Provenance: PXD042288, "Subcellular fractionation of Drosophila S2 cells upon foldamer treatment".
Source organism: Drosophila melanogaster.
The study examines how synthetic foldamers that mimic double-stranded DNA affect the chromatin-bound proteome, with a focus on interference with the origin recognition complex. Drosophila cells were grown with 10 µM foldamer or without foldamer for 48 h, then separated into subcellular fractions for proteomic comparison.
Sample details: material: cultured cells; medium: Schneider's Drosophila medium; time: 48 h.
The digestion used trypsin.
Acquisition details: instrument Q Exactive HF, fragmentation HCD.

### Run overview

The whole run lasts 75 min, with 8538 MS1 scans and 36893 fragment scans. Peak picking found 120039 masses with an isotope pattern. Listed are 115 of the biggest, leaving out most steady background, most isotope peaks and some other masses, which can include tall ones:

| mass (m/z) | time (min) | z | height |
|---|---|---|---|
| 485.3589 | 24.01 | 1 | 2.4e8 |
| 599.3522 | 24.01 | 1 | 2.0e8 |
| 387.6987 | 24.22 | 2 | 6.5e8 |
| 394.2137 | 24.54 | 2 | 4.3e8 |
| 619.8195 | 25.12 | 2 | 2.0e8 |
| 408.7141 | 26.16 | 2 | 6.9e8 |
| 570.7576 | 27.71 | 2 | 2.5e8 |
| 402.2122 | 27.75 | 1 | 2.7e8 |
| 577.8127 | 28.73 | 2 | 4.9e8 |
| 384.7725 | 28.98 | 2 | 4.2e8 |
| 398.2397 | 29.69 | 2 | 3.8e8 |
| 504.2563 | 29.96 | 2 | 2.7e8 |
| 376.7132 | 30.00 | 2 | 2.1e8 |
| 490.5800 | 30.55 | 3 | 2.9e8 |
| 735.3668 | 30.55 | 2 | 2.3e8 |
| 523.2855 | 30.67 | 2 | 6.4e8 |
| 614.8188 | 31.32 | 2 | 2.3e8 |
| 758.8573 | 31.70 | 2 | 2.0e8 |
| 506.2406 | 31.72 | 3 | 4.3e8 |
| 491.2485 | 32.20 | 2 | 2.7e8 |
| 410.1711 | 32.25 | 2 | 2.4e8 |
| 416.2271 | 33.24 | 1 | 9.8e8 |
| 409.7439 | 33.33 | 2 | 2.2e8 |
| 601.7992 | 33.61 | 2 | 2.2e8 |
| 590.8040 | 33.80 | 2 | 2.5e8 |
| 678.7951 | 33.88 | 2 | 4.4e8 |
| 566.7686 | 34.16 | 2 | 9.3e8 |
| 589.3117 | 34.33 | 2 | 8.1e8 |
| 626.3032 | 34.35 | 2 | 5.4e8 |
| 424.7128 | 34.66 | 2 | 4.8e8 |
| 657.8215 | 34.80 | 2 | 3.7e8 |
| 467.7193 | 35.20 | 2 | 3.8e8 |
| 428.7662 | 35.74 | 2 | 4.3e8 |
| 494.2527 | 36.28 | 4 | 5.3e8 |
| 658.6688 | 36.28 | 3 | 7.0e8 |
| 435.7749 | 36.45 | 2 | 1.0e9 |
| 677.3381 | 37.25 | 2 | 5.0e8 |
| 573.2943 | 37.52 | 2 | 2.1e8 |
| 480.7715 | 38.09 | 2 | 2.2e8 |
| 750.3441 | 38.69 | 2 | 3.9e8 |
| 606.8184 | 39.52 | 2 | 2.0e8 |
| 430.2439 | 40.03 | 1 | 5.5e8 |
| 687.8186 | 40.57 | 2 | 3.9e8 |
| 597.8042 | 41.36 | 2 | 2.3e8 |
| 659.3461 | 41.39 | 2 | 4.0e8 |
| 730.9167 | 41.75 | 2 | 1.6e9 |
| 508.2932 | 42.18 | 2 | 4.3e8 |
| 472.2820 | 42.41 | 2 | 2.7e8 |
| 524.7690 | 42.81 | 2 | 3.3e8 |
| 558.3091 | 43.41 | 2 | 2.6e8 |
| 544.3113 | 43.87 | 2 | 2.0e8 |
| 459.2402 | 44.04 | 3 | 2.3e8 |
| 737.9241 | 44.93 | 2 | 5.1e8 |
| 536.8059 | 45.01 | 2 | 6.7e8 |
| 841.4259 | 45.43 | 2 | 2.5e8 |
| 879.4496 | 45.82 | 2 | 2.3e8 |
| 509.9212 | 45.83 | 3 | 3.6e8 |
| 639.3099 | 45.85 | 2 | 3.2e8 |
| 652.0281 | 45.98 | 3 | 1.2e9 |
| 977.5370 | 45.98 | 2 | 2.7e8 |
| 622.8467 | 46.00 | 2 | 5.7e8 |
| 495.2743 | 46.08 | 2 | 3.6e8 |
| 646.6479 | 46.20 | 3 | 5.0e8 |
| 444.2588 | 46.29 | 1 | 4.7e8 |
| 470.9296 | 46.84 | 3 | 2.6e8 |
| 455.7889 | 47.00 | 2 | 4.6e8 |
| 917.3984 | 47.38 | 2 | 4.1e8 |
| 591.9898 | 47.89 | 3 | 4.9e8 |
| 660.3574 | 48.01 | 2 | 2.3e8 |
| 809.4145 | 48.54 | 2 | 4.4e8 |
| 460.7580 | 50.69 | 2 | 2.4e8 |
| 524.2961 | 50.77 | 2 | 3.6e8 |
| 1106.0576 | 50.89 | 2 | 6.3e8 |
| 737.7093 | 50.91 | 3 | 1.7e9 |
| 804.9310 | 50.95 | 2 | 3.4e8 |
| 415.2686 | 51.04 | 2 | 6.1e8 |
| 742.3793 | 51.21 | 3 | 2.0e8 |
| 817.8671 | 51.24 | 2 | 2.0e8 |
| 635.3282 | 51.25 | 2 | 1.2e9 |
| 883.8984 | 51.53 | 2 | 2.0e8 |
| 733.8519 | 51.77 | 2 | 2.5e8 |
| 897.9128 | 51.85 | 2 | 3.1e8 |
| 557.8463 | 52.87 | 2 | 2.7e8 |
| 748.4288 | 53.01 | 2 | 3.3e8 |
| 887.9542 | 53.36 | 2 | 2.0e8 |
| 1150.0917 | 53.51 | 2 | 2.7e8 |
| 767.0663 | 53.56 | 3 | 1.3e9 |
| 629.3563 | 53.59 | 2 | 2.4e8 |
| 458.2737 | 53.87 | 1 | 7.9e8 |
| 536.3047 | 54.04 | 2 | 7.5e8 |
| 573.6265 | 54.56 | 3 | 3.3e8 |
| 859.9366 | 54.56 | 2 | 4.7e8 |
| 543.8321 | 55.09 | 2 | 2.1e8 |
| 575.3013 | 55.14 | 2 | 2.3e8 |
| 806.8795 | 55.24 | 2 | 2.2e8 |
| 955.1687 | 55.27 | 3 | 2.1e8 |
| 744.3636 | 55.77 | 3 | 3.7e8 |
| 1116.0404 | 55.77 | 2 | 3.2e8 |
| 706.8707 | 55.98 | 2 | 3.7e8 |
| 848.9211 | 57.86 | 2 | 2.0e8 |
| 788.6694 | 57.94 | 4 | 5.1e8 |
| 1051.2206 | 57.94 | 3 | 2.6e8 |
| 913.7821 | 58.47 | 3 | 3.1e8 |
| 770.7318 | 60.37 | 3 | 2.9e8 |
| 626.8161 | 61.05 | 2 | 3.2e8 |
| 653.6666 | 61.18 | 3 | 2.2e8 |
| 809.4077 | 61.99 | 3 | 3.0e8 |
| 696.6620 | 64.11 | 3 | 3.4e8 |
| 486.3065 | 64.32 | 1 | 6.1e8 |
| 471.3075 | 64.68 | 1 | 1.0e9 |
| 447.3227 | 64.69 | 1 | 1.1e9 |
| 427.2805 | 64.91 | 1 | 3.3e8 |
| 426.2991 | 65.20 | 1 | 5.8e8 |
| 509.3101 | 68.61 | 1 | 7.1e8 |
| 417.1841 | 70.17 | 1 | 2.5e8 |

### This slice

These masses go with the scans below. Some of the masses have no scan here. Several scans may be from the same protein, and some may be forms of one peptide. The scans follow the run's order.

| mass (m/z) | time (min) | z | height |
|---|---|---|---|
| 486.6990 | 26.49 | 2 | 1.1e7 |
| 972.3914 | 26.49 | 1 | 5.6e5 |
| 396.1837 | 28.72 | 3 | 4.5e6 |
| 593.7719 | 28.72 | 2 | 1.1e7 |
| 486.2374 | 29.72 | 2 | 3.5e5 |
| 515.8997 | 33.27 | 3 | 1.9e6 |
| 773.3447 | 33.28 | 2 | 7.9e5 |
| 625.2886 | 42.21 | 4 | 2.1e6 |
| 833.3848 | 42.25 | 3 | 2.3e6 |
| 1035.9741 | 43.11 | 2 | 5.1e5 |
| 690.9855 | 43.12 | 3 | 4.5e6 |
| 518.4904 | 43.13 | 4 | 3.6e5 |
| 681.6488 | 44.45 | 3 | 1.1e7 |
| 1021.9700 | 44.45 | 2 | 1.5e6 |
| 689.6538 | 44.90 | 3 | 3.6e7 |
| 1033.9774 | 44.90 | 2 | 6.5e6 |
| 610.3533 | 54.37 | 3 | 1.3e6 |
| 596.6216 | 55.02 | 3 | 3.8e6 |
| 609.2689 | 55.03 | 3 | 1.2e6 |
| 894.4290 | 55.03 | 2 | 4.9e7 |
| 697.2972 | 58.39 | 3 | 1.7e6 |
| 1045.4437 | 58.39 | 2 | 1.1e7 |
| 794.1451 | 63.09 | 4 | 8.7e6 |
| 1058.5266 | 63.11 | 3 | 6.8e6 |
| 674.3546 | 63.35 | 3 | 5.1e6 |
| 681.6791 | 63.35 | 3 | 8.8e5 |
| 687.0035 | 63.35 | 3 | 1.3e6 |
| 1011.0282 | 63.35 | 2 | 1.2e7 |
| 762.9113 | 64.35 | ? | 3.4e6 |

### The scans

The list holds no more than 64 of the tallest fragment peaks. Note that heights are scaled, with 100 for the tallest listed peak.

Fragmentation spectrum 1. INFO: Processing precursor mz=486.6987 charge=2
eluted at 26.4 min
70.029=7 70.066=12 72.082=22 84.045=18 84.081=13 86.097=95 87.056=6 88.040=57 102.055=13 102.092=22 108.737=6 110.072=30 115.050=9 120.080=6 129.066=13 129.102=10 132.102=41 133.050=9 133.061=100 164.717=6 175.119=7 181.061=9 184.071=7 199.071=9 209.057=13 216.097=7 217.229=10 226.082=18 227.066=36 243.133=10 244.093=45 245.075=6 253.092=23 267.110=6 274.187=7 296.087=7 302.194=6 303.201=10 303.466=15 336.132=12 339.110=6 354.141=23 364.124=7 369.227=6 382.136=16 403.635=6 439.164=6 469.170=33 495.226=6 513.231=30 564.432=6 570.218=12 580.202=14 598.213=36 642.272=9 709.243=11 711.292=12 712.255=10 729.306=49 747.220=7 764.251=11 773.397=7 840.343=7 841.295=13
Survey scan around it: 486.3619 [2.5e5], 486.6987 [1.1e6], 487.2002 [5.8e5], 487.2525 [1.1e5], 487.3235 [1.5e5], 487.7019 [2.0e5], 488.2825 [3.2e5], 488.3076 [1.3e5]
Peak annotations: 84.045 = Imm-E-H2O | 86.097 = Imm-L/I | 88.040 = a1 | 102.055 = Imm-E | 110.072 = Imm-H | 132.102 = y1 | 216.097 = a2 | 226.082 = b2-H2O | 227.066 = b2-NH3 | 243.133 = y2-H2O | 244.093 = b2 | 245.075 = int. DE | 253.092 = int. HD | 267.110 = int. EH | 336.132 = int. SEH-H2O | 354.141 = int. SEH | 364.124 = int. EHD-H2O | 382.136 = int. EHD | 469.170 = int. SEHD | 495.226 = y4-H2O | 513.231 = y4 | 580.202 = b5-NH3 | 642.272 = y5 | 711.292 = y6-H2O | 712.255 = b6 | 729.306 = y6 | 840.343 = y7-NH3 | 841.295 = b7
What it could be: {"DQSEHDEL": "99%"}

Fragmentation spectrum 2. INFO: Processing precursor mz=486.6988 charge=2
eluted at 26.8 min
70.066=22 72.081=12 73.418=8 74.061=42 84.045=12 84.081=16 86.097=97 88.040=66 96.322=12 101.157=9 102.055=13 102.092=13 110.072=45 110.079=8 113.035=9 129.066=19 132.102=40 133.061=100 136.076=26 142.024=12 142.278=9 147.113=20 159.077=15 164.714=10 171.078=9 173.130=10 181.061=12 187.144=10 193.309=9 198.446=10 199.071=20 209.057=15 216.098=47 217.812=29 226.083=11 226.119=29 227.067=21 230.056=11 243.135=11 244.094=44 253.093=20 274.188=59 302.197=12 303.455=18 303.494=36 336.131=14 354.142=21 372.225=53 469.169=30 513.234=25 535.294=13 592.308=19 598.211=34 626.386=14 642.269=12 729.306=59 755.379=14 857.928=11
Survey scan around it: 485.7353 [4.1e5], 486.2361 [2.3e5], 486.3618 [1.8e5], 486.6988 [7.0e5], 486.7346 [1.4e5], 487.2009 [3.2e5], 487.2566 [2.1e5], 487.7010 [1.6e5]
The same precursor as scan 1 and at about the same time. The peaks in common include scan 1's b2, y1, y4, y5 and y6.
Peak annotations: 84.045 = Imm-E-H2O | 86.097 = Imm-L/I | 88.040 = a1 | 102.055 = Imm-E | 110.072 = Imm-H | 132.102 = y1 | 216.098 = a2 | 226.083 = b2-H2O | 227.067 = b2-NH3 | 243.135 = y2-H2O | 244.094 = b2 | 336.131 = int. SEH-H2O | 354.142 = int. SEH | 469.169 = int. SEHD | 513.234 = y4 | 642.269 = y5 | 729.306 = y6
What it could be: {"DQSEHDEL": "98%"}

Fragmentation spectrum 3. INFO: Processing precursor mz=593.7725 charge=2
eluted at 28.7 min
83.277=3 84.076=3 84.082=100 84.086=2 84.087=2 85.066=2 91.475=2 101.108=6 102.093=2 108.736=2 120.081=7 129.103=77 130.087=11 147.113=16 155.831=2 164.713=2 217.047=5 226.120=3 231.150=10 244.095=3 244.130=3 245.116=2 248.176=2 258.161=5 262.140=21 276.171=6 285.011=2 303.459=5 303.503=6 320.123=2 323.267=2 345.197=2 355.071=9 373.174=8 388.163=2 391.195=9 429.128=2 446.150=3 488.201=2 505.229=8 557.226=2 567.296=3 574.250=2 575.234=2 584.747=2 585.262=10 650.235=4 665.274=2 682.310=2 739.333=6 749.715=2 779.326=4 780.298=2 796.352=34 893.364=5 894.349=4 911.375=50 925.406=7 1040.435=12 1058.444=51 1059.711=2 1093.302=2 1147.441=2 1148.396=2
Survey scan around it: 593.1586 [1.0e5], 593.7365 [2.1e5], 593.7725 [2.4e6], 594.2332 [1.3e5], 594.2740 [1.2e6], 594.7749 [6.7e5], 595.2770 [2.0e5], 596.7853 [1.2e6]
Peak annotations: 84.082 = Imm-K-NH3 | 101.108 = a1 | 120.081 = Imm-F | 129.103 = y1-H2O | 130.087 = y1-NH3 | 147.113 = y1 | 244.095 = int. NE | 244.130 = y2-H2O | 245.116 = y2-NH3 | 248.176 = a2 | 258.161 = b2-H2O | 262.140 = y2 | 276.171 = b2 | 320.123 = int. FDG | 373.174 = y3-H2O | 391.195 = b3 | 446.150 = int. SNED | 488.201 = y4-NH3 | 505.229 = y4 | 574.250 = y5-H2O | 575.234 = y5-NH3 | 585.262 = precursor-NH3++ | 739.333 = y6 | 893.364 = y8-H2O | 894.349 = y8-NH3 | 911.375 = y8 | 925.406 = b8 | 1040.435 = b9 | 1058.444 = y9
What it could be: {"KFDGFSNEDK": "99%"}

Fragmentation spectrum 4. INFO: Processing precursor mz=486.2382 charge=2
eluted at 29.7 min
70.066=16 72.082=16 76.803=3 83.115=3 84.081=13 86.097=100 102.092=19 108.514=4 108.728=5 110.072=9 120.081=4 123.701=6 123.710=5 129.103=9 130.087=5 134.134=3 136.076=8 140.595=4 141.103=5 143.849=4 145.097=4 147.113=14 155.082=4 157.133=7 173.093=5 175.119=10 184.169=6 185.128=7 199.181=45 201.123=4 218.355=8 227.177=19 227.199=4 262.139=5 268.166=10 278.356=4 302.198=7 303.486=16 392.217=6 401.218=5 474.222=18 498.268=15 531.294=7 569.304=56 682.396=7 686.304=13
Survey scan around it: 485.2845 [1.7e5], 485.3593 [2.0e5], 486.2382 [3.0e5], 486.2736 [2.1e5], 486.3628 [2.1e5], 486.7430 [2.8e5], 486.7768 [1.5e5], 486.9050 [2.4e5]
Peak annotations: 70.066 = Imm-P | 84.081 = Imm-K-NH3 | 86.097 = Imm-L/I | 129.103 = y1-H2O | 130.087 = y1-NH3 | 145.097 = a2 | 147.113 = y1 | 155.082 = b2-H2O | 173.093 = b2 | 262.139 = y2 | 268.166 = b3-H2O | 474.222 = y4 | 686.304 = y6
What it could be: {"ATIPDPDDK": "98%"}

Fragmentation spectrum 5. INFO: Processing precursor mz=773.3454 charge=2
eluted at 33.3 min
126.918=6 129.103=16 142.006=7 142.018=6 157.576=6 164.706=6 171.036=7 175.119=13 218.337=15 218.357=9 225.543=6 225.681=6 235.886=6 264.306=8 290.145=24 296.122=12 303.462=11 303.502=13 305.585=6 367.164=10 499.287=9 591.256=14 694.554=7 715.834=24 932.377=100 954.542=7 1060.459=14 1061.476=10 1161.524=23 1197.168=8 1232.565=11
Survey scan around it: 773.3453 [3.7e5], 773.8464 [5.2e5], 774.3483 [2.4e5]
Peak annotations: 175.119 = y1 | 290.145 = y2 | 296.122 = b3-H2O | 367.164 = b4-H2O | 499.287 = int. PTATK | 591.256 = y4 | 715.834 = y12++ | 932.377 = y7 | 1060.459 = y8 | 1161.524 = y9 | 1232.565 = y10
What it could be: {"DPTATKPEDWDDR": "99%"}

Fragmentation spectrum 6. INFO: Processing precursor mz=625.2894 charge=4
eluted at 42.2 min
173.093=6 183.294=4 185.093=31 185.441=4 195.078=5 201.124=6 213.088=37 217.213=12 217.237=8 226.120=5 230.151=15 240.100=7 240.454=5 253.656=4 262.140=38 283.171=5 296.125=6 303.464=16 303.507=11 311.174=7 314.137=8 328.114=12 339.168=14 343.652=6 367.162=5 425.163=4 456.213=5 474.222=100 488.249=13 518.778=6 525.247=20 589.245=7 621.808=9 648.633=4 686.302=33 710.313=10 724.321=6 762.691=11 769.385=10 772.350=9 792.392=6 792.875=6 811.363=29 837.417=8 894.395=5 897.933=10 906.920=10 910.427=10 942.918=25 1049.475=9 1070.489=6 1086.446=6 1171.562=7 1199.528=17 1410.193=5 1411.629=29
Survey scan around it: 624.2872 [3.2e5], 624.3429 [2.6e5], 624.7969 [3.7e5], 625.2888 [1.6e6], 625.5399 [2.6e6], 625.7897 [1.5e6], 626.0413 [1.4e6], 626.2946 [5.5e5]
Relative to scan 4, this peptide measures about 1526.67 Da heavier. The peaks in common include scan 4's y2, y4 and y6.
Peak annotations: 173.093 = int. TA | 185.093 = a2 | 195.078 = b2-H2O | 213.088 = b2 | 230.151 = int. TK | 262.140 = y2 | 296.125 = b3-H2O | 314.137 = b3 | 328.114 = int. DPD | 343.652 = y6++ | 367.162 = b4-H2O | 456.213 = y4-H2O | 474.222 = y4 | 589.245 = y5 | 621.808 = y11++ | 686.302 = y6 | 762.691 = y20+++ | 772.350 = y13++ | 894.395 = y15++ | 897.933 = b16-H2O++ | 906.920 = b16++ | 942.918 = y16++
What it could be: {"DPTATKPEDWDDRATIPDPDDK": "90%"}

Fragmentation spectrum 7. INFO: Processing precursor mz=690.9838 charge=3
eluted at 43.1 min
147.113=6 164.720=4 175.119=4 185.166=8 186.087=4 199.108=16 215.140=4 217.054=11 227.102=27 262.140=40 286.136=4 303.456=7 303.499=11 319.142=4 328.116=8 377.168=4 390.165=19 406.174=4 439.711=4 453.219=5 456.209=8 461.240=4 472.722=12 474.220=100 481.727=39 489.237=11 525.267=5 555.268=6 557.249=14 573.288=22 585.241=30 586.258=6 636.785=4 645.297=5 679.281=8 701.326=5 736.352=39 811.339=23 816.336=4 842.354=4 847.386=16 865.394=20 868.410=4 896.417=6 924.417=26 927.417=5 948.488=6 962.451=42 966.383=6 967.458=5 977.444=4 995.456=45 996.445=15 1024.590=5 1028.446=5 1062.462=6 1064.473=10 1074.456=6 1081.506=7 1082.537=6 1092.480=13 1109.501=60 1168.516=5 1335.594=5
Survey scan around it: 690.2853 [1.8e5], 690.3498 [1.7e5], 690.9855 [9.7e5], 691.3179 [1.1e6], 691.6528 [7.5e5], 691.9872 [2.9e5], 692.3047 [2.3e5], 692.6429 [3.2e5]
Peak annotations: 147.113 = y1 | 186.087 = int. AN | 199.108 = int. PE-CO | 227.102 = int. PE | 262.140 = y2 | 319.142 = b3 | 328.116 = int. PDD | 377.168 = y3 | 390.165 = int. PEY | 406.174 = b7++ | 456.209 = y4-H2O | 472.722 = y8-H2O++ | 474.220 = y4 | 481.727 = y8++ | 489.237 = int. PEYV | 525.267 = int. PEIAN | 557.249 = a5 | 573.288 = y5 | 585.241 = b5 | 736.352 = y6 | 811.339 = b7 | 847.386 = y7-H2O | 865.394 = y7 | 924.417 = b8 | 962.451 = y8 | 967.458 = a9 | 977.444 = b9-H2O | 995.456 = b9 | 1081.506 = a10 | 1092.480 = b10-NH3 | 1109.501 = b10 | 1335.594 = b12
What it could be: {"GAW(kyn)EHPEIANPEYVPDDK": "85%"}

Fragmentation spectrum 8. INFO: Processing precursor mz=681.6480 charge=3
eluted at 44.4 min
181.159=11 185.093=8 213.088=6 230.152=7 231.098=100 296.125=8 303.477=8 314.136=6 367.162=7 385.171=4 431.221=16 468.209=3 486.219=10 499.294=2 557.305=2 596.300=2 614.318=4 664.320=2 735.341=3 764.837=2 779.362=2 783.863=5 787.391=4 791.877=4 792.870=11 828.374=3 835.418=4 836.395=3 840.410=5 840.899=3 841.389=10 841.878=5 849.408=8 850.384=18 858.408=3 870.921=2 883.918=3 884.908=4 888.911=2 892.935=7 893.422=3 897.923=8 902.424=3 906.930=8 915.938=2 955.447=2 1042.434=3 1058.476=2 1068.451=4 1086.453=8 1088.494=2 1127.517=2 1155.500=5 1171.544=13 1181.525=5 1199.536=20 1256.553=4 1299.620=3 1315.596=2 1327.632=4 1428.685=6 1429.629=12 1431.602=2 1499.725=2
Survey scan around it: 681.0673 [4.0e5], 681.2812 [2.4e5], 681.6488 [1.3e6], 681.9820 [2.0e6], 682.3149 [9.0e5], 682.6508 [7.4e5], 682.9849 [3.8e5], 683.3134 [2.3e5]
Against scan 6, this peptide measures about 455.21 Da lighter. Recurring here: that scan's b2, b3 and b16++. Shifted by that mass: scan 6's y6 to 231.098 (y2 here).
Peak annotations: 185.093 = a2 | 213.088 = b2 | 230.152 = int. TK | 231.098 = y2 | 296.125 = b3-H2O | 314.136 = b3 | 367.162 = b4-H2O | 385.171 = b4 | 468.209 = b5-H2O | 486.219 = b5 | 596.300 = b6-H2O | 614.318 = b6 | 779.362 = y13++ | 787.391 = y7 | 840.410 = b8 | 841.389 = b15-H2O++ | 841.878 = b15-NH3++ | 850.384 = b15++ | 897.923 = b16-H2O++ | 902.424 = y8 | 906.930 = b16++ | 915.938 = y16++ | 955.447 = b9 | 1088.494 = y9 | 1256.553 = b11 | 1429.629 = y12
What it could be: {"DPTATKPEDWDDRATIPD": "99%"}

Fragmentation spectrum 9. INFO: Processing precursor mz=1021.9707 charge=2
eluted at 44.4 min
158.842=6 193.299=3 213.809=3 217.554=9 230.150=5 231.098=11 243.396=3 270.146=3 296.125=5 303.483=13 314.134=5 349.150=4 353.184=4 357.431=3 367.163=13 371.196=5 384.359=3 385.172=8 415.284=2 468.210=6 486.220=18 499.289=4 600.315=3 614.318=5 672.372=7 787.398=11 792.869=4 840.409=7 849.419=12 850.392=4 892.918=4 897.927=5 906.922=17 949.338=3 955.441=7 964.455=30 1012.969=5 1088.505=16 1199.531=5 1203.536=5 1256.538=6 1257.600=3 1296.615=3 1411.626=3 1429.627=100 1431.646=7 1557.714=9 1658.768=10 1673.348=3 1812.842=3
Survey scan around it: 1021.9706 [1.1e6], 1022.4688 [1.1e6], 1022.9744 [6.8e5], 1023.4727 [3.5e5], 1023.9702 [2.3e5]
The same neutral mass as scan 8, in a different charge state and at about the same time. Shared peaks include scan 8's b9, b11, b15++, b16++, y2, y7, y9 and y12.
Peak annotations: 230.150 = int. TK | 231.098 = y2 | 270.146 = int. PTA | 296.125 = b3-H2O | 314.134 = b3 | 367.163 = b4-H2O | 371.196 = int. PTAT | 385.172 = b4 | 468.210 = b5-H2O | 486.220 = b5 | 499.289 = int. PTATK | 614.318 = b6 | 672.372 = y6 | 787.398 = y7 | 840.409 = b8 | 850.392 = b15++ | 897.927 = b16-H2O++ | 906.922 = b16++ | 955.441 = b9 | 964.455 = y17++ | 1012.969 = precursor-H2O++ | 1088.505 = y9 | 1203.536 = y10 | 1256.538 = b11 | 1411.626 = y12-H2O | 1429.627 = y12 | 1557.714 = y13 | 1658.768 = y14 | 1812.842 = b16
What it could be: {"DPTATKPEDWDDRATIPD": "99%"}

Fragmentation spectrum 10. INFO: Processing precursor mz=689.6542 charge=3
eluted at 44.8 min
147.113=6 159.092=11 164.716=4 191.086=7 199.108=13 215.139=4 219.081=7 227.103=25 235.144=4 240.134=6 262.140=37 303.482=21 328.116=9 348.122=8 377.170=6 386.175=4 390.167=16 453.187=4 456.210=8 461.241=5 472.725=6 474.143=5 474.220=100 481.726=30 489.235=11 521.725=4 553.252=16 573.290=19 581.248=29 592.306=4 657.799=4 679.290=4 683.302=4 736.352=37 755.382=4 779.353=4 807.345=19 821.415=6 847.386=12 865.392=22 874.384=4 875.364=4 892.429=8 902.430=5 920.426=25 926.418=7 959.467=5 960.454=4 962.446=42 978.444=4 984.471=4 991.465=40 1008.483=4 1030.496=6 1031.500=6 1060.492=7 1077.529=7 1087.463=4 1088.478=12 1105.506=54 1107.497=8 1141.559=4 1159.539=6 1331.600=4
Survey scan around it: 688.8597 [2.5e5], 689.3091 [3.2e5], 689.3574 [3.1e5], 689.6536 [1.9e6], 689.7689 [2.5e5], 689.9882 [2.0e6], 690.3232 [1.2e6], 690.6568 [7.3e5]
Compared with scan 7, the neutral mass is about 3.99 Da lighter. Shared peaks include scan 7's y2, y3, y4, y5, y6, y7, y8 and y8++. Moved by the same mass: that scan's b5 to 581.248, b7 to 807.345, b8 to 920.426, b9 to 991.465, b10 to 1105.506.
Peak annotations: 147.113 = y1 | 159.092 = Imm-W | 199.108 = int. PE-CO | 227.103 = int. PE | 262.140 = y2 | 328.116 = int. PDD | 377.170 = y3 | 390.167 = int. PEY | 453.187 = int. WEH | 456.210 = y4-H2O | 472.725 = y8-H2O++ | 474.220 = y4 | 481.726 = y8++ | 489.235 = int. PEYV | 553.252 = b10++ | 573.290 = y5 | 581.248 = b5 | 736.352 = y6 | 779.353 = a7 | 807.345 = b7 | 847.386 = y7-H2O | 865.392 = y7 | 892.429 = a8 | 920.426 = b8 | 962.446 = y8 | 991.465 = b9 | 1088.478 = b10-NH3 | 1105.506 = b10 | 1331.600 = b12
What it could be: {"GAWEHPEIANPEYVPDDK": "99%"}

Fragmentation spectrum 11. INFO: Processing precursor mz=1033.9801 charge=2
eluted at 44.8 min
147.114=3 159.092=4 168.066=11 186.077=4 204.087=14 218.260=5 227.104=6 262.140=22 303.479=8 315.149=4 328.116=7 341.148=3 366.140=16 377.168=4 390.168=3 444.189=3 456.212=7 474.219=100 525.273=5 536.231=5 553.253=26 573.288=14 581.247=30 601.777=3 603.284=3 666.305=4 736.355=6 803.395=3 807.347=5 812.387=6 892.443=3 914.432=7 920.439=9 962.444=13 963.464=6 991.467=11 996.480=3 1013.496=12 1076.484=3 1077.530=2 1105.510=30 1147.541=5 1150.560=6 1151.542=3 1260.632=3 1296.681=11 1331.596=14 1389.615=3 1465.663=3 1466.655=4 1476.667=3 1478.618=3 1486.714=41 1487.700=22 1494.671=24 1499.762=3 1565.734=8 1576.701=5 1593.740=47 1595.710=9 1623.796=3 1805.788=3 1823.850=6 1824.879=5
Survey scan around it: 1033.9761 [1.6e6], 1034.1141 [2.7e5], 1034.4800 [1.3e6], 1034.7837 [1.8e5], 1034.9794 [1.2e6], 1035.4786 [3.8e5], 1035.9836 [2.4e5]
The same neutral mass as scan 10, in a different charge state and at about the same time. The peaks in common include scan 10's b12, y1, y2, y3, y4, y5, y6 and y8.
Peak annotations: 147.114 = y1 | 159.092 = Imm-W | 227.104 = int. PE | 262.140 = y2 | 315.149 = b3 | 328.116 = int. PDD | 341.148 = int. NPE | 377.168 = y3 | 390.168 = int. PEY | 444.189 = b4 | 456.212 = y4-H2O | 474.219 = y4 | 553.253 = b10++ | 573.288 = y5 | 581.247 = b5 | 601.777 = b11++ | 666.305 = b12++ | 736.355 = y6 | 803.395 = y14-H2O++ | 807.347 = b7 | 812.387 = y14++ | 920.439 = b8 | 962.444 = y8 | 991.467 = b9 | 996.480 = y17-H2O++ | 1076.484 = y9 | 1105.510 = b10 | 1147.541 = y10 | 1260.632 = y11 | 1331.596 = b12 | 1476.667 = b13-H2O | 1486.714 = y13 | 1494.671 = b13 | 1565.734 = a14 | 1576.701 = b14-NH3 | 1593.740 = b14 | 1623.796 = y14 | 1805.788 = b16
What it could be: {"GAWEHPEIANPEYVPDDK": "99%"}

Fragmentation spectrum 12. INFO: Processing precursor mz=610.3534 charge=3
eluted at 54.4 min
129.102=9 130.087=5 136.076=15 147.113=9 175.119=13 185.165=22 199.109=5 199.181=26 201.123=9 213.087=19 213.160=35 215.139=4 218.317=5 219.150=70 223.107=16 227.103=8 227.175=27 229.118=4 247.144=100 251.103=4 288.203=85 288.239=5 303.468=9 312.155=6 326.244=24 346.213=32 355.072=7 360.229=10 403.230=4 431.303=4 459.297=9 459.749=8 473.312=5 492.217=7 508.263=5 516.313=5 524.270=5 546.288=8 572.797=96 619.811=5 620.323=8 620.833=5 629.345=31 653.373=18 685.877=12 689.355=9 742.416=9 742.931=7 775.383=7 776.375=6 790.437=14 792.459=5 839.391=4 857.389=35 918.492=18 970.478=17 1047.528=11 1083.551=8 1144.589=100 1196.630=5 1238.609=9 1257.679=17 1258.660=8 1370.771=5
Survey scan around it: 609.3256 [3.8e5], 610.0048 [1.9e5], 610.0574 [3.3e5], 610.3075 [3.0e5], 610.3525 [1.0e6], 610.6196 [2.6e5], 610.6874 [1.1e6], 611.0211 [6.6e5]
Peak annotations: 175.119 = y1 | 185.165 = int. VI-CO | 199.109 = int. PE-CO | 199.181 = int. II-CO | 201.123 = int. LD-CO | 213.160 = int. VI | 219.150 = a2 | 227.103 = int. PE | 227.175 = int. II | 229.118 = int. LD | 247.144 = b2 | 288.203 = y2 | 326.244 = int. VII | 346.213 = b3 | 360.229 = int. FVI | 403.230 = y3 | 431.303 = a4 | 459.297 = b4 | 459.749 = y8++ | 473.312 = int. FVII | 492.217 = int. PEGAH | 516.313 = y4 | 524.270 = y9++ | 572.797 = y10++ | 620.833 = y11-NH3++ | 629.345 = y11++ | 653.373 = y5 | 685.877 = y12++ | 742.416 = y13++ | 790.437 = y6 | 918.492 = y8 | 1047.528 = y9 | 1144.589 = y10 | 1257.679 = y11
What it could be: {"VFVIILPEGAHHLDLR": "99%"}

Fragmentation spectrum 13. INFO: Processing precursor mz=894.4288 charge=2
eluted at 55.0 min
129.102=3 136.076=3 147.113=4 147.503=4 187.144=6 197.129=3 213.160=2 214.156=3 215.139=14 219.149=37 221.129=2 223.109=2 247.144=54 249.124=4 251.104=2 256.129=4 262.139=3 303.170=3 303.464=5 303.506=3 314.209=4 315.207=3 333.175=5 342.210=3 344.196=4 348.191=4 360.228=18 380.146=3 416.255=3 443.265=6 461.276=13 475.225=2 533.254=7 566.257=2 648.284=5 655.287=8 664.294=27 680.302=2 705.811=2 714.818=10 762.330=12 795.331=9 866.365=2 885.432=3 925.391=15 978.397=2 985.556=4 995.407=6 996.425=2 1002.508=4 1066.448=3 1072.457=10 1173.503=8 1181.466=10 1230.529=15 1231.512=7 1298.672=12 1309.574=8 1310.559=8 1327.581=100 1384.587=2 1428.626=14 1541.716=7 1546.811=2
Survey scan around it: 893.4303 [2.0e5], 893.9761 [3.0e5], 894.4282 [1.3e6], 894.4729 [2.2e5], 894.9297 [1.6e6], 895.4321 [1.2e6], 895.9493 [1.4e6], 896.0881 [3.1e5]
Peak annotations: 129.102 = y1-H2O | 136.076 = Imm-Y | 147.113 = y1 | 187.144 = int. LT-CO | 197.129 = int. LT-H2O | 213.160 = int. VL | 215.139 = int. LT | 219.149 = a2 | 221.129 = int. TF-CO | 247.144 = b2 | 249.124 = int. TF | 256.129 = int. TPG | 262.139 = y2 | 314.209 = int. VLT | 333.175 = y3 | 360.228 = b3 | 443.265 = b4-H2O | 461.276 = b4 | 533.254 = y5 | 566.257 = int. PGTFY | 648.284 = y6 | 655.287 = y12-H2O++ | 664.294 = y12++ | 680.302 = int. PGTFYN | 705.811 = y13-H2O++ | 714.818 = y13++ | 762.330 = y7 | 925.391 = y8 | 1072.457 = y9 | 1173.503 = y10 | 1230.529 = y11 | 1309.574 = y12-H2O | 1310.559 = y12-NH3 | 1327.581 = y12 | 1428.626 = y13 | 1541.716 = y14
What it could be: {"FVLTPGTFYNDAEADK": "99%"}

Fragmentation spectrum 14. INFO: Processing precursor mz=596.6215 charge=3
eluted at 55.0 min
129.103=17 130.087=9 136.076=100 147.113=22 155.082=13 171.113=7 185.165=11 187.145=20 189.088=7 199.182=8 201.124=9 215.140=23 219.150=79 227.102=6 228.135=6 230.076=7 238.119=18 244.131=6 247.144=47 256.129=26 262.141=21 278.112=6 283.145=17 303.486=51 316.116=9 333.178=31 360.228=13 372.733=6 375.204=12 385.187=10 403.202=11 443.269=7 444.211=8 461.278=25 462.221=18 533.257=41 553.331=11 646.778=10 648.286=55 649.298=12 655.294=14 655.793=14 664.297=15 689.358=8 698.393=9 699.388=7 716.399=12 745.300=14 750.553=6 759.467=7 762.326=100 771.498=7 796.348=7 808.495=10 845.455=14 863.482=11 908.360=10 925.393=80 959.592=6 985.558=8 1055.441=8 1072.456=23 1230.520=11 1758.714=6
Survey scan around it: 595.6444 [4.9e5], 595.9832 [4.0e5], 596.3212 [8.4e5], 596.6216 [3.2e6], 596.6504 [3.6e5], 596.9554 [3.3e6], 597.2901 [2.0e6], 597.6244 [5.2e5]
Same neutral mass as scan 13, at another charge and at about the same time. Recurring here: scan 13's y3, y5, y6, y7, y8, y9, y11 and y12++.
Peak annotations: 129.103 = y1-H2O | 130.087 = y1-NH3 | 136.076 = Imm-Y | 147.113 = y1 | 155.082 = int. PG | 187.145 = int. LT-CO | 215.140 = int. LT | 219.150 = a2 | 230.076 = int. ND | 238.119 = int. TPG-H2O | 244.131 = y2-H2O | 247.144 = b2 | 256.129 = int. TPG | 262.141 = y2 | 278.112 = int. YN | 316.116 = int. DAE | 333.178 = y3 | 360.228 = b3 | 403.202 = int. PGTF | 443.269 = b4-H2O | 444.211 = y4-H2O | 461.278 = b4 | 462.221 = y4 | 533.257 = y5 | 648.286 = y6 | 655.294 = y12-H2O++ | 655.793 = y12-H2O++ M+1 | 664.297 = y12++ | 698.393 = b7-H2O | 716.399 = b7 | 745.300 = y7-NH3 | 762.326 = y7 | 845.455 = b8-H2O | 908.360 = y8-NH3 | 925.393 = y8 | 1055.441 = y9-NH3 | 1072.456 = y9 | 1230.520 = y11
What it could be: {"FVLTPGTFYNDAEADK": "99%"}

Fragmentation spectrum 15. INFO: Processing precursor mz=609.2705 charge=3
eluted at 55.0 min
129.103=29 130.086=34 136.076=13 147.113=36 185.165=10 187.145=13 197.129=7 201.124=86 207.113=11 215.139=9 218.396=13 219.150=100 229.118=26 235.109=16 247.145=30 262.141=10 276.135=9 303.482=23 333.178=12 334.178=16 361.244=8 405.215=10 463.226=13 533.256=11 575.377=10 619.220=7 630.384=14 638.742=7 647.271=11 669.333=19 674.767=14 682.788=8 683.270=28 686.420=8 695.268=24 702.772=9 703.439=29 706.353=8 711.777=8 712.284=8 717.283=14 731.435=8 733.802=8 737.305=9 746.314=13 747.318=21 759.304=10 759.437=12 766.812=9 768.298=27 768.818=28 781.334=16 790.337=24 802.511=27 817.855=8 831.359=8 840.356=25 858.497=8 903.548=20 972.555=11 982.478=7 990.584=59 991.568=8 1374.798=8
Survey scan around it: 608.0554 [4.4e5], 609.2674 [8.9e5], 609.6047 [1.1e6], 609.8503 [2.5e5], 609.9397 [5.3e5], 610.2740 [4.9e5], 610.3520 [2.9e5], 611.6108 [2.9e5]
Peak annotations: 129.103 = y1-H2O | 130.086 = y1-NH3 | 136.076 = Imm-Y | 147.113 = y1 | 219.150 = a2 | 247.145 = b2 | 262.141 = y2 | 333.178 = y3 | 533.256 = y5 | 683.270 = y12++ | 781.334 = y14-H2O++ | 790.337 = y14++ | 831.359 = y15-NH3++
What it could be: {"FVLTPGTFYNDAEADK, carrying a calcium ion in place of two protons (+37.947 Da) at an undetermined site": "40%"}

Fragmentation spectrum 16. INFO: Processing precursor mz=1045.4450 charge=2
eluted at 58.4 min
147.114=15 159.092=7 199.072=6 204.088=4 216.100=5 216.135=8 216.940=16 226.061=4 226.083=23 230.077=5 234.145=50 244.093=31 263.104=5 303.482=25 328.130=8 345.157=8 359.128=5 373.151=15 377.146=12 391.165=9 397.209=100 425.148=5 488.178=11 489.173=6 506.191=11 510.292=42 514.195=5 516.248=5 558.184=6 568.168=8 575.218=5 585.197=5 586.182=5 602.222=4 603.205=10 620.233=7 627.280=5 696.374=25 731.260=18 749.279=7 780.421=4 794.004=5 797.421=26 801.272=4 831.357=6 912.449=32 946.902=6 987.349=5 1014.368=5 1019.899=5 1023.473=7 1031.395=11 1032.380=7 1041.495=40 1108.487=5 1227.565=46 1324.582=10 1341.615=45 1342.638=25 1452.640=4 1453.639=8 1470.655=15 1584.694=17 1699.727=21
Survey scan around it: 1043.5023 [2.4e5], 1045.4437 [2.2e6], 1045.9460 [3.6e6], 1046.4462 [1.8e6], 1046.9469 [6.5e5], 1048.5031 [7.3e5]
Peak annotations: 147.114 = y1 | 159.092 = Imm-W | 216.100 = a2 | 216.135 = y2-H2O | 226.083 = b2-H2O | 230.077 = int. DN | 234.145 = y2 | 244.093 = b2 | 263.104 = int. FD | 373.151 = b3-H2O | 377.146 = int. NFD | 391.165 = b3 | 397.209 = y3 | 488.178 = b4-H2O | 506.191 = b4 | 510.292 = y4 | 516.248 = int. DTWI | 602.222 = b5-H2O | 603.205 = b5-NH3 | 620.233 = b5 | 696.374 = y5 | 731.260 = b6-H2O | 749.279 = b6 | 797.421 = y6 | 912.449 = y7 | 1023.473 = y8-H2O | 1031.395 = b8-H2O | 1032.380 = b8-NH3 | 1041.495 = y8 | 1227.565 = y9 | 1324.582 = y10-NH3 | 1341.615 = y10 | 1452.640 = y11-H2O | 1453.639 = y11-NH3 | 1470.655 = y11 | 1584.694 = y12 | 1699.727 = y13
What it could be: {"ENFDNENWEDTWIYSK": "99%"}

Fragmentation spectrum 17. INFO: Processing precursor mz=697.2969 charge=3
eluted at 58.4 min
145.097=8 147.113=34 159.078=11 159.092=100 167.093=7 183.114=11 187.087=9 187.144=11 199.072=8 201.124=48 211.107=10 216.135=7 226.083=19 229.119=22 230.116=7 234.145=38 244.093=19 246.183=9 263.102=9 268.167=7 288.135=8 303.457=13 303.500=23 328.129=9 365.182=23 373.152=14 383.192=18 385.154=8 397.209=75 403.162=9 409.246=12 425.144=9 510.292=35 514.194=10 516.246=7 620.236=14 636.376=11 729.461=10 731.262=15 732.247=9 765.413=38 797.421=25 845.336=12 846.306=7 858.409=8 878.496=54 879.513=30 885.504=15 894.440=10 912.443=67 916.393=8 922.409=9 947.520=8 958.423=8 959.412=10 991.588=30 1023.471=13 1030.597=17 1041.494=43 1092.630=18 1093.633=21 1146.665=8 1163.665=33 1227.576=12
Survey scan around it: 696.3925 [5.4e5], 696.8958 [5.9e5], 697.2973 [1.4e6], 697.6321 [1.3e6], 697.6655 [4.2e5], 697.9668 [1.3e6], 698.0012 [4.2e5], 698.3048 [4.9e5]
The same neutral mass as scan 16, in a different charge state and at about the same time. The peaks in common include scan 16's y1, y2, y3, y4, y6, y7, y8 and y9.
Peak annotations: 147.113 = y1 | 159.092 = Imm-W | 216.135 = y2-H2O | 226.083 = b2-H2O | 234.145 = y2 | 244.093 = b2 | 263.102 = int. FD | 288.135 = int. TW | 373.152 = b3-H2O | 385.154 = int. DTW-H2O | 397.209 = y3 | 403.162 = int. DTW | 510.292 = y4 | 516.246 = int. DTWI | 620.236 = b5 | 731.262 = b6-H2O | 732.247 = b6-NH3 | 797.421 = y6 | 894.440 = y7-H2O | 912.443 = y7 | 1023.471 = y8-H2O | 1041.494 = y8 | 1227.576 = y9
What it could be: {"ENFDNENWEDTWIYSK": "99%"}

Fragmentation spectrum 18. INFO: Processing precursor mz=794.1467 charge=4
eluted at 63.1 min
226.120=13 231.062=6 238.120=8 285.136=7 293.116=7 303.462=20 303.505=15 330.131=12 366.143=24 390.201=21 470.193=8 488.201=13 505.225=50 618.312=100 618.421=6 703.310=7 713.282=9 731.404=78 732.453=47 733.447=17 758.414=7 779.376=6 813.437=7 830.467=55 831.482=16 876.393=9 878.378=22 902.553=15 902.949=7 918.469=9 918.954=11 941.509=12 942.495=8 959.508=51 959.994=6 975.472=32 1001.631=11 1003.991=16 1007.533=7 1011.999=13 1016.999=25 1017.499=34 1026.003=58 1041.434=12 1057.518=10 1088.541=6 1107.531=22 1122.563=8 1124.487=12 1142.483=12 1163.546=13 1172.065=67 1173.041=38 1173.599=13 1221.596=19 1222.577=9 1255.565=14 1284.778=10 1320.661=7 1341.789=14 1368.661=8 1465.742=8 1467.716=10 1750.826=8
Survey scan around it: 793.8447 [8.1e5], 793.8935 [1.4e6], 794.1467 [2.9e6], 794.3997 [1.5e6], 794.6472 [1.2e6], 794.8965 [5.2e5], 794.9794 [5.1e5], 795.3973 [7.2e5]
Peak annotations: 231.062 = b2 | 285.136 = int. HF | 293.116 = int. YE | 330.131 = b3 | 390.201 = y3 | 488.201 = y4-NH3 | 505.225 = y4 | 618.312 = y5 | 713.282 = b6-H2O | 731.404 = y6 | 813.437 = y7-NH3 | 830.467 = y7 | 878.378 = b7 | 902.949 = y15++ | 918.469 = b15++ | 941.509 = y8-H2O | 942.495 = y8-NH3 | 959.508 = y8 | 975.472 = b16++ | 1007.533 = y17-NH3++ | 1016.999 = b17-H2O++ | 1017.499 = b17-NH3++ | 1026.003 = b17++ | 1041.434 = b8 | 1107.531 = b18++ | 1122.563 = y9 | 1124.487 = b9-H2O | 1142.483 = b9 | 1163.546 = b19-NH3++ | 1172.065 = b19++ | 1221.596 = b20++ | 1255.565 = b10 | 1368.661 = b11 | 1467.716 = b12
What it could be: {"DDVYTHFYTLIVRPDNTYEVLIDNEK as its M+1 isotope": "99%"}

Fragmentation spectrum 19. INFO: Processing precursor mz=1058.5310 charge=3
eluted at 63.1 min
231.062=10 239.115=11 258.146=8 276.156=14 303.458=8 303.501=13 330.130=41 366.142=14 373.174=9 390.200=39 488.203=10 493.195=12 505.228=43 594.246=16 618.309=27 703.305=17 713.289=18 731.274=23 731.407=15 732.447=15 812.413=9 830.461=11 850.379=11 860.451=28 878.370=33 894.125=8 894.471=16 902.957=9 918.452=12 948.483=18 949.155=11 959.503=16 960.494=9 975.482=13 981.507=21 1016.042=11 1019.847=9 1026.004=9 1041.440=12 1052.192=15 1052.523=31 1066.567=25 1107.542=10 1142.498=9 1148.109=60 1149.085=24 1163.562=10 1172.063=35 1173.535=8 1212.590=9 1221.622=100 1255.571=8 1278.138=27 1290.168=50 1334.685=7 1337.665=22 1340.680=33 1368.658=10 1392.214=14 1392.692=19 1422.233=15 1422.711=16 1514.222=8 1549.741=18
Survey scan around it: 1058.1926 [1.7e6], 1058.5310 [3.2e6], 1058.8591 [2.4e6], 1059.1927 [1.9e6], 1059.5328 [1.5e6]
Peak annotations: 231.062 = b2 | 239.115 = int. TH | 258.146 = y2-H2O | 276.156 = y2 | 330.130 = b3 | 373.174 = y3-NH3 | 390.200 = y3 | 488.203 = y4-NH3 | 493.195 = b4 | 505.228 = y4 | 594.246 = b5 | 618.309 = y5 | 713.289 = b6-H2O | 731.407 = y6 | 812.413 = b13++ | 830.461 = y7 | 850.379 = a7 | 878.370 = b7 | 902.957 = y15++ | 918.452 = b15++ | 948.483 = y23+++ | 959.503 = y8 | 975.482 = b16++ | 981.507 = y24+++ | 1016.042 = y17++ | 1019.847 = y25+++ | 1026.004 = b17++ | 1041.440 = b8 | 1052.192 = precursor-H2O+++ | 1052.523 = precursor-NH3+++ | 1066.567 = y18++ | 1107.542 = b18++ | 1142.498 = b9 | 1148.109 = y19++ | 1163.562 = b19-NH3++ | 1172.063 = b19++ | 1212.590 = b20-H2O++ | 1221.622 = y20++ | 1255.571 = b10 | 1278.138 = b21++ | 1290.168 = y21++ | 1334.685 = b22++ | 1337.665 = y11 | 1340.680 = y22++ | 1368.658 = b11 | 1392.214 = b23++ | 1422.233 = y23++ | 1549.741 = y13
What it could be: {"DDVYTHFYTLIVRPDNTYEVLIDNEK as its M+1 isotope": "90%"}

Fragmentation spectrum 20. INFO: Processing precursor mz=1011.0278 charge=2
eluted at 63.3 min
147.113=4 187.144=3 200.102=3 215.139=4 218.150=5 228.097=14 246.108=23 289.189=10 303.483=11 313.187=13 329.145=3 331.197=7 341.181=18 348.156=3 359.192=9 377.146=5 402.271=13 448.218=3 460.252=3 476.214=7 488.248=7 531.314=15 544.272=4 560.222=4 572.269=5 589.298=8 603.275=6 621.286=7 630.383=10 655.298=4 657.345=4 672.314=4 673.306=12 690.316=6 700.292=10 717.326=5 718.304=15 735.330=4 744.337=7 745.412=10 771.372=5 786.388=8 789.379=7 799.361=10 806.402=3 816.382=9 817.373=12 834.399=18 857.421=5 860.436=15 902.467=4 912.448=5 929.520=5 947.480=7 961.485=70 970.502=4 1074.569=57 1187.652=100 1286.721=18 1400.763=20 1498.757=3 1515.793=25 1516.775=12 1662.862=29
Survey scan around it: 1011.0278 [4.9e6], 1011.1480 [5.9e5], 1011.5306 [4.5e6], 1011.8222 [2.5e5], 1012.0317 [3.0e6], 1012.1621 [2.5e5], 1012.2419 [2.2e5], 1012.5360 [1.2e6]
Peak annotations: 147.113 = y1 | 187.144 = int. TI-CO | 215.139 = int. TI | 218.150 = y2 | 228.097 = b3-H2O | 246.108 = b3 | 289.189 = y3 | 329.145 = int. DNV | 331.197 = a4 | 341.181 = b4-H2O | 359.192 = b4 | 377.146 = int. FDN | 402.271 = y4 | 476.214 = int. FDNV | 488.248 = b5-H2O | 531.314 = y5 | 603.275 = b6-H2O | 621.286 = b6 | 630.383 = y6 | 717.326 = b7-H2O | 718.304 = b7-NH3 | 735.330 = b7 | 745.412 = y7 | 806.402 = a8 | 816.382 = b8-H2O | 817.373 = b8-NH3 | 834.399 = b8 | 860.436 = y8 | 947.480 = b9 | 961.485 = y9 | 1074.569 = y10 | 1187.652 = y11 | 1286.721 = y12 | 1400.763 = y13 | 1498.757 = y14-NH3 | 1515.793 = y14 | 1662.862 = y15
What it could be: {"SGTIFDNVLITDDVELAAK": "99%"}

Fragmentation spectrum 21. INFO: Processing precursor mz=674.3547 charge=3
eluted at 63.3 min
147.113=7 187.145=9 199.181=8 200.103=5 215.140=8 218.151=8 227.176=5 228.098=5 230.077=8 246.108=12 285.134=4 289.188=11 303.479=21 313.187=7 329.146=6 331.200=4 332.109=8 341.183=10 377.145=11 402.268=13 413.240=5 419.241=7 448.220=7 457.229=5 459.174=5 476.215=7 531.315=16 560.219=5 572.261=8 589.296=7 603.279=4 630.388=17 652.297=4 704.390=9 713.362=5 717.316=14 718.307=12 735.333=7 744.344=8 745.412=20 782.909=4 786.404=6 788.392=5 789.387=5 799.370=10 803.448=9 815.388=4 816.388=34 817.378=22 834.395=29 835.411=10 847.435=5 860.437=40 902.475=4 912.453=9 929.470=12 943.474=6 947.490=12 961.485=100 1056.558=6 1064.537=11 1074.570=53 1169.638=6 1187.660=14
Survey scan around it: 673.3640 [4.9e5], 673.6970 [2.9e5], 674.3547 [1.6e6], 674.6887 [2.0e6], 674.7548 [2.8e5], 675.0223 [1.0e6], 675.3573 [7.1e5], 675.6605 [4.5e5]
Same neutral mass as scan 20, in a different charge state and at about the same time. Recurring here: scan 20's y4, y5, y6, y7, y8, y9, y10 and y11.
Peak annotations: 147.113 = y1 | 187.145 = int. TI-CO | 199.181 = int. LI-CO | 215.140 = int. TI | 218.151 = y2 | 227.176 = int. LI | 228.098 = b3-H2O | 230.077 = int. DN | 246.108 = b3 | 289.188 = y3 | 329.146 = int. DNV | 332.109 = int. TDD | 341.183 = b4-H2O | 377.145 = int. FDN | 402.268 = y4 | 413.240 = int. VELA | 457.229 = int. DVEL | 459.174 = int. DDVE | 476.215 = int. FDNV | 531.315 = y5 | 603.279 = b6-H2O | 630.388 = y6 | 717.316 = b7-H2O | 718.307 = b7-NH3 | 735.333 = b7 | 745.412 = y7 | 816.388 = b8-H2O | 817.378 = b8-NH3 | 834.395 = b8 | 860.437 = y8 | 929.470 = b9-H2O | 943.474 = y9-H2O | 947.490 = b9 | 961.485 = y9 | 1056.558 = y10-H2O | 1074.570 = y10 | 1169.638 = y11-H2O | 1187.660 = y11
What it could be: {"SGTIFDNVLITDDVELAAK": "99%"}

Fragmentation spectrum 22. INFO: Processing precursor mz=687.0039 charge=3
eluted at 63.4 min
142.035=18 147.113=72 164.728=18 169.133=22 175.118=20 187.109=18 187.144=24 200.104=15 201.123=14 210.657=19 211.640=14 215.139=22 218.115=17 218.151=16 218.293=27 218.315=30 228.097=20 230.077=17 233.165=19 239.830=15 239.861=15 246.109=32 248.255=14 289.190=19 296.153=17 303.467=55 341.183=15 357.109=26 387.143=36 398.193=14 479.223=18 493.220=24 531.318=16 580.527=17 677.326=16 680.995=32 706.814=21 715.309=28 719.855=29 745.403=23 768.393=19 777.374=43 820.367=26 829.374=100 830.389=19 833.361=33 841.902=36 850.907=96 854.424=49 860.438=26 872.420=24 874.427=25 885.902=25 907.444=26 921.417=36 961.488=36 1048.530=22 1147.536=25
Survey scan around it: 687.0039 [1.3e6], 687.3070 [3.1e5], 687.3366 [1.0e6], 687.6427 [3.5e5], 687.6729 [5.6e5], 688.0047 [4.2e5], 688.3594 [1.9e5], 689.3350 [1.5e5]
Relative to scan 21, the neutral mass is about 37.95 Da heavier. Recurring here: that scan's b3, y1, y2, y3, y5, y7, y8 and y9.
Peak annotations: 147.113 = y1 | 201.123 = y2-NH3 | 218.115 = a3 | 218.151 = y2 | 228.097 = b3-H2O | 246.109 = b3 | 289.190 = y3 | 341.183 = b4-H2O | 531.318 = y5 | 680.995 = precursor-H2O+++ | 745.403 = y7 | 777.374 = y14++ | 841.902 = y15-H2O++ | 850.907 = y15++ | 860.438 = y8 | 907.444 = y16++ | 961.488 = y9
What it could be: {"SGTIFDNVLITDDVELAAK and a potassium ion in place of a proton (+37.956 Da), position not fixed by the fragments": "90%"}

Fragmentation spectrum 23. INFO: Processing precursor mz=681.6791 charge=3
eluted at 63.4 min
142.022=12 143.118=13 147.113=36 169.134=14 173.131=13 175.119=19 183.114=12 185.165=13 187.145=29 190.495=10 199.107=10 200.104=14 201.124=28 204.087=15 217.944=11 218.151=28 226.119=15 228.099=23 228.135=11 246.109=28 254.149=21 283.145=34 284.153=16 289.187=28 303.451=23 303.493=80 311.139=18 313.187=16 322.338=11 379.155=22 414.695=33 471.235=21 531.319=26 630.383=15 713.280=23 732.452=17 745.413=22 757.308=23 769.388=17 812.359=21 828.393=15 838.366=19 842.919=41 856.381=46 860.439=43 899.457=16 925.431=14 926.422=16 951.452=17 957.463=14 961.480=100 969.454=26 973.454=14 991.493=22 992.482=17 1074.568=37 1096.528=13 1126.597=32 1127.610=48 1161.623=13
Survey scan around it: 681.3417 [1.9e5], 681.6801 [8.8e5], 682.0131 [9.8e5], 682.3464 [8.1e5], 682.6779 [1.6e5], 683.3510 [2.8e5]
Against scan 21, this peptide measures about 21.97 Da heavier. Shared peaks include scan 21's y2, y3, y5, y6, y7, y8, y9 and y10. Shifted by that mass: scan 21's b7 to 757.308, b8 to 856.381, b9 to 969.454.
Peak annotations: 147.113 = y1 | 201.124 = y2-NH3 | 218.151 = y2 | 228.099 = b3-H2O | 246.109 = b3 | 289.187 = y3 | 531.319 = y5 | 630.383 = y6 | 745.413 = y7 | 757.308 = b7 | 769.388 = y14++ | 838.366 = b8-H2O | 842.919 = y15++ | 856.381 = b8 | 860.439 = y8 | 899.457 = y16++ | 951.452 = b9-H2O | 961.480 = y9 | 969.454 = b9 | 1074.568 = y10
What it could be: {"SGTIFDNVLITDDVELAAK and a sodium ion in place of a proton (+21.982 Da), position not fixed by the fragments": "90%"}

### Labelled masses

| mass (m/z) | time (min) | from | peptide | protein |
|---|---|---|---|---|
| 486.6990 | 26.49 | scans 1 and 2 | DQSEHDEL | Calr |
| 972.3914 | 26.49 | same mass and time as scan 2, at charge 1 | DQSEHDEL | Calr |
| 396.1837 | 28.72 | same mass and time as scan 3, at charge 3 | KFDGFSNEDK | Calr |
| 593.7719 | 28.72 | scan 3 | KFDGFSNEDK | Calr |
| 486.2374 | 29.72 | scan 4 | ATIPDPDDK | Calr |
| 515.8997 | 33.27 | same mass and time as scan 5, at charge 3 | DPTATKPEDWDDR | Calr |
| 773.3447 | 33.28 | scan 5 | DPTATKPEDWDDR | Calr |
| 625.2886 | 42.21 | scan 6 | DPTATKPEDWDDRATIPDPDDK | Calr |
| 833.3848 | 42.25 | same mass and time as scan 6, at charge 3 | DPTATKPEDWDDRATIPDPDDK | Calr |
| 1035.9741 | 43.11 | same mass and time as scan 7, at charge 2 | GAW(kyn)EHPEIANPEYVPDDK | Calr |
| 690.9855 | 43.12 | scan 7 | GAW(kyn)EHPEIANPEYVPDDK | Calr |
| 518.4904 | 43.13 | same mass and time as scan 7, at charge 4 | GAW(kyn)EHPEIANPEYVPDDK | Calr |
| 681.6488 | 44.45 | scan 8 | DPTATKPEDWDDRATIPD | Calr |
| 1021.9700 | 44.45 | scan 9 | DPTATKPEDWDDRATIPD | Calr |
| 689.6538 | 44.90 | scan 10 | GAWEHPEIANPEYVPDDK | Calr |
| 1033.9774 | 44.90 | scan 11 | GAWEHPEIANPEYVPDDK | Calr |
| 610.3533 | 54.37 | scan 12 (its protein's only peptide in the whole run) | VFVIILPEGAHHLDLR | 38C.55 (rests on one peptide) |
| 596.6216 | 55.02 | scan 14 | FVLTPGTFYNDAEADK | Calr |
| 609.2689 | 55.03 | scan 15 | FVLTPGTFYNDAEADK with a calcium ion in place of two protons (+37.947 Da); the site is not settled (only a guess) | Calr, if the peptide is right |
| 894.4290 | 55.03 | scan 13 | FVLTPGTFYNDAEADK | Calr |
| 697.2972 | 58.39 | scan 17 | ENFDNENWEDTWIYSK | Calr |
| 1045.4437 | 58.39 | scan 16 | ENFDNENWEDTWIYSK | Calr |
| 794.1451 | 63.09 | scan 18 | DDVYTHFYTLIVRPDNTYEVLIDNEK as its M+1 isotope | Calr |
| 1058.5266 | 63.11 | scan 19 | DDVYTHFYTLIVRPDNTYEVLIDNEK as its M+1 isotope | Calr |
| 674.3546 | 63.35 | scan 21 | SGTIFDNVLITDDVELAAK | Calr |
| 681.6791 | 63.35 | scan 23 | SGTIFDNVLITDDVELAAK + a sodium ion in place of a proton (+21.982 Da) (site open) | Calr |
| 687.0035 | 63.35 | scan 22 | SGTIFDNVLITDDVELAAK with a potassium ion in place of a proton (+37.956 Da); the site is not settled | Calr |
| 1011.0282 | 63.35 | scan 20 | SGTIFDNVLITDDVELAAK | Calr |
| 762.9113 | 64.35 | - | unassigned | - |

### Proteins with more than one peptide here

- Scans 1, 2, 3, 4, 5, 6, 7, 8, 9, 10, 11, 13, 14, 16, 17, 18, 19, 20, 21, 22 and 23: 11 peptides of Calreticulin (Calr, P29413). These scans cover residues 25-40, 49-64, 80-89, 165-190, 210-231, 287-304, 323-341 and 399-406 of its 406 residues. Scan 15 may belong here too.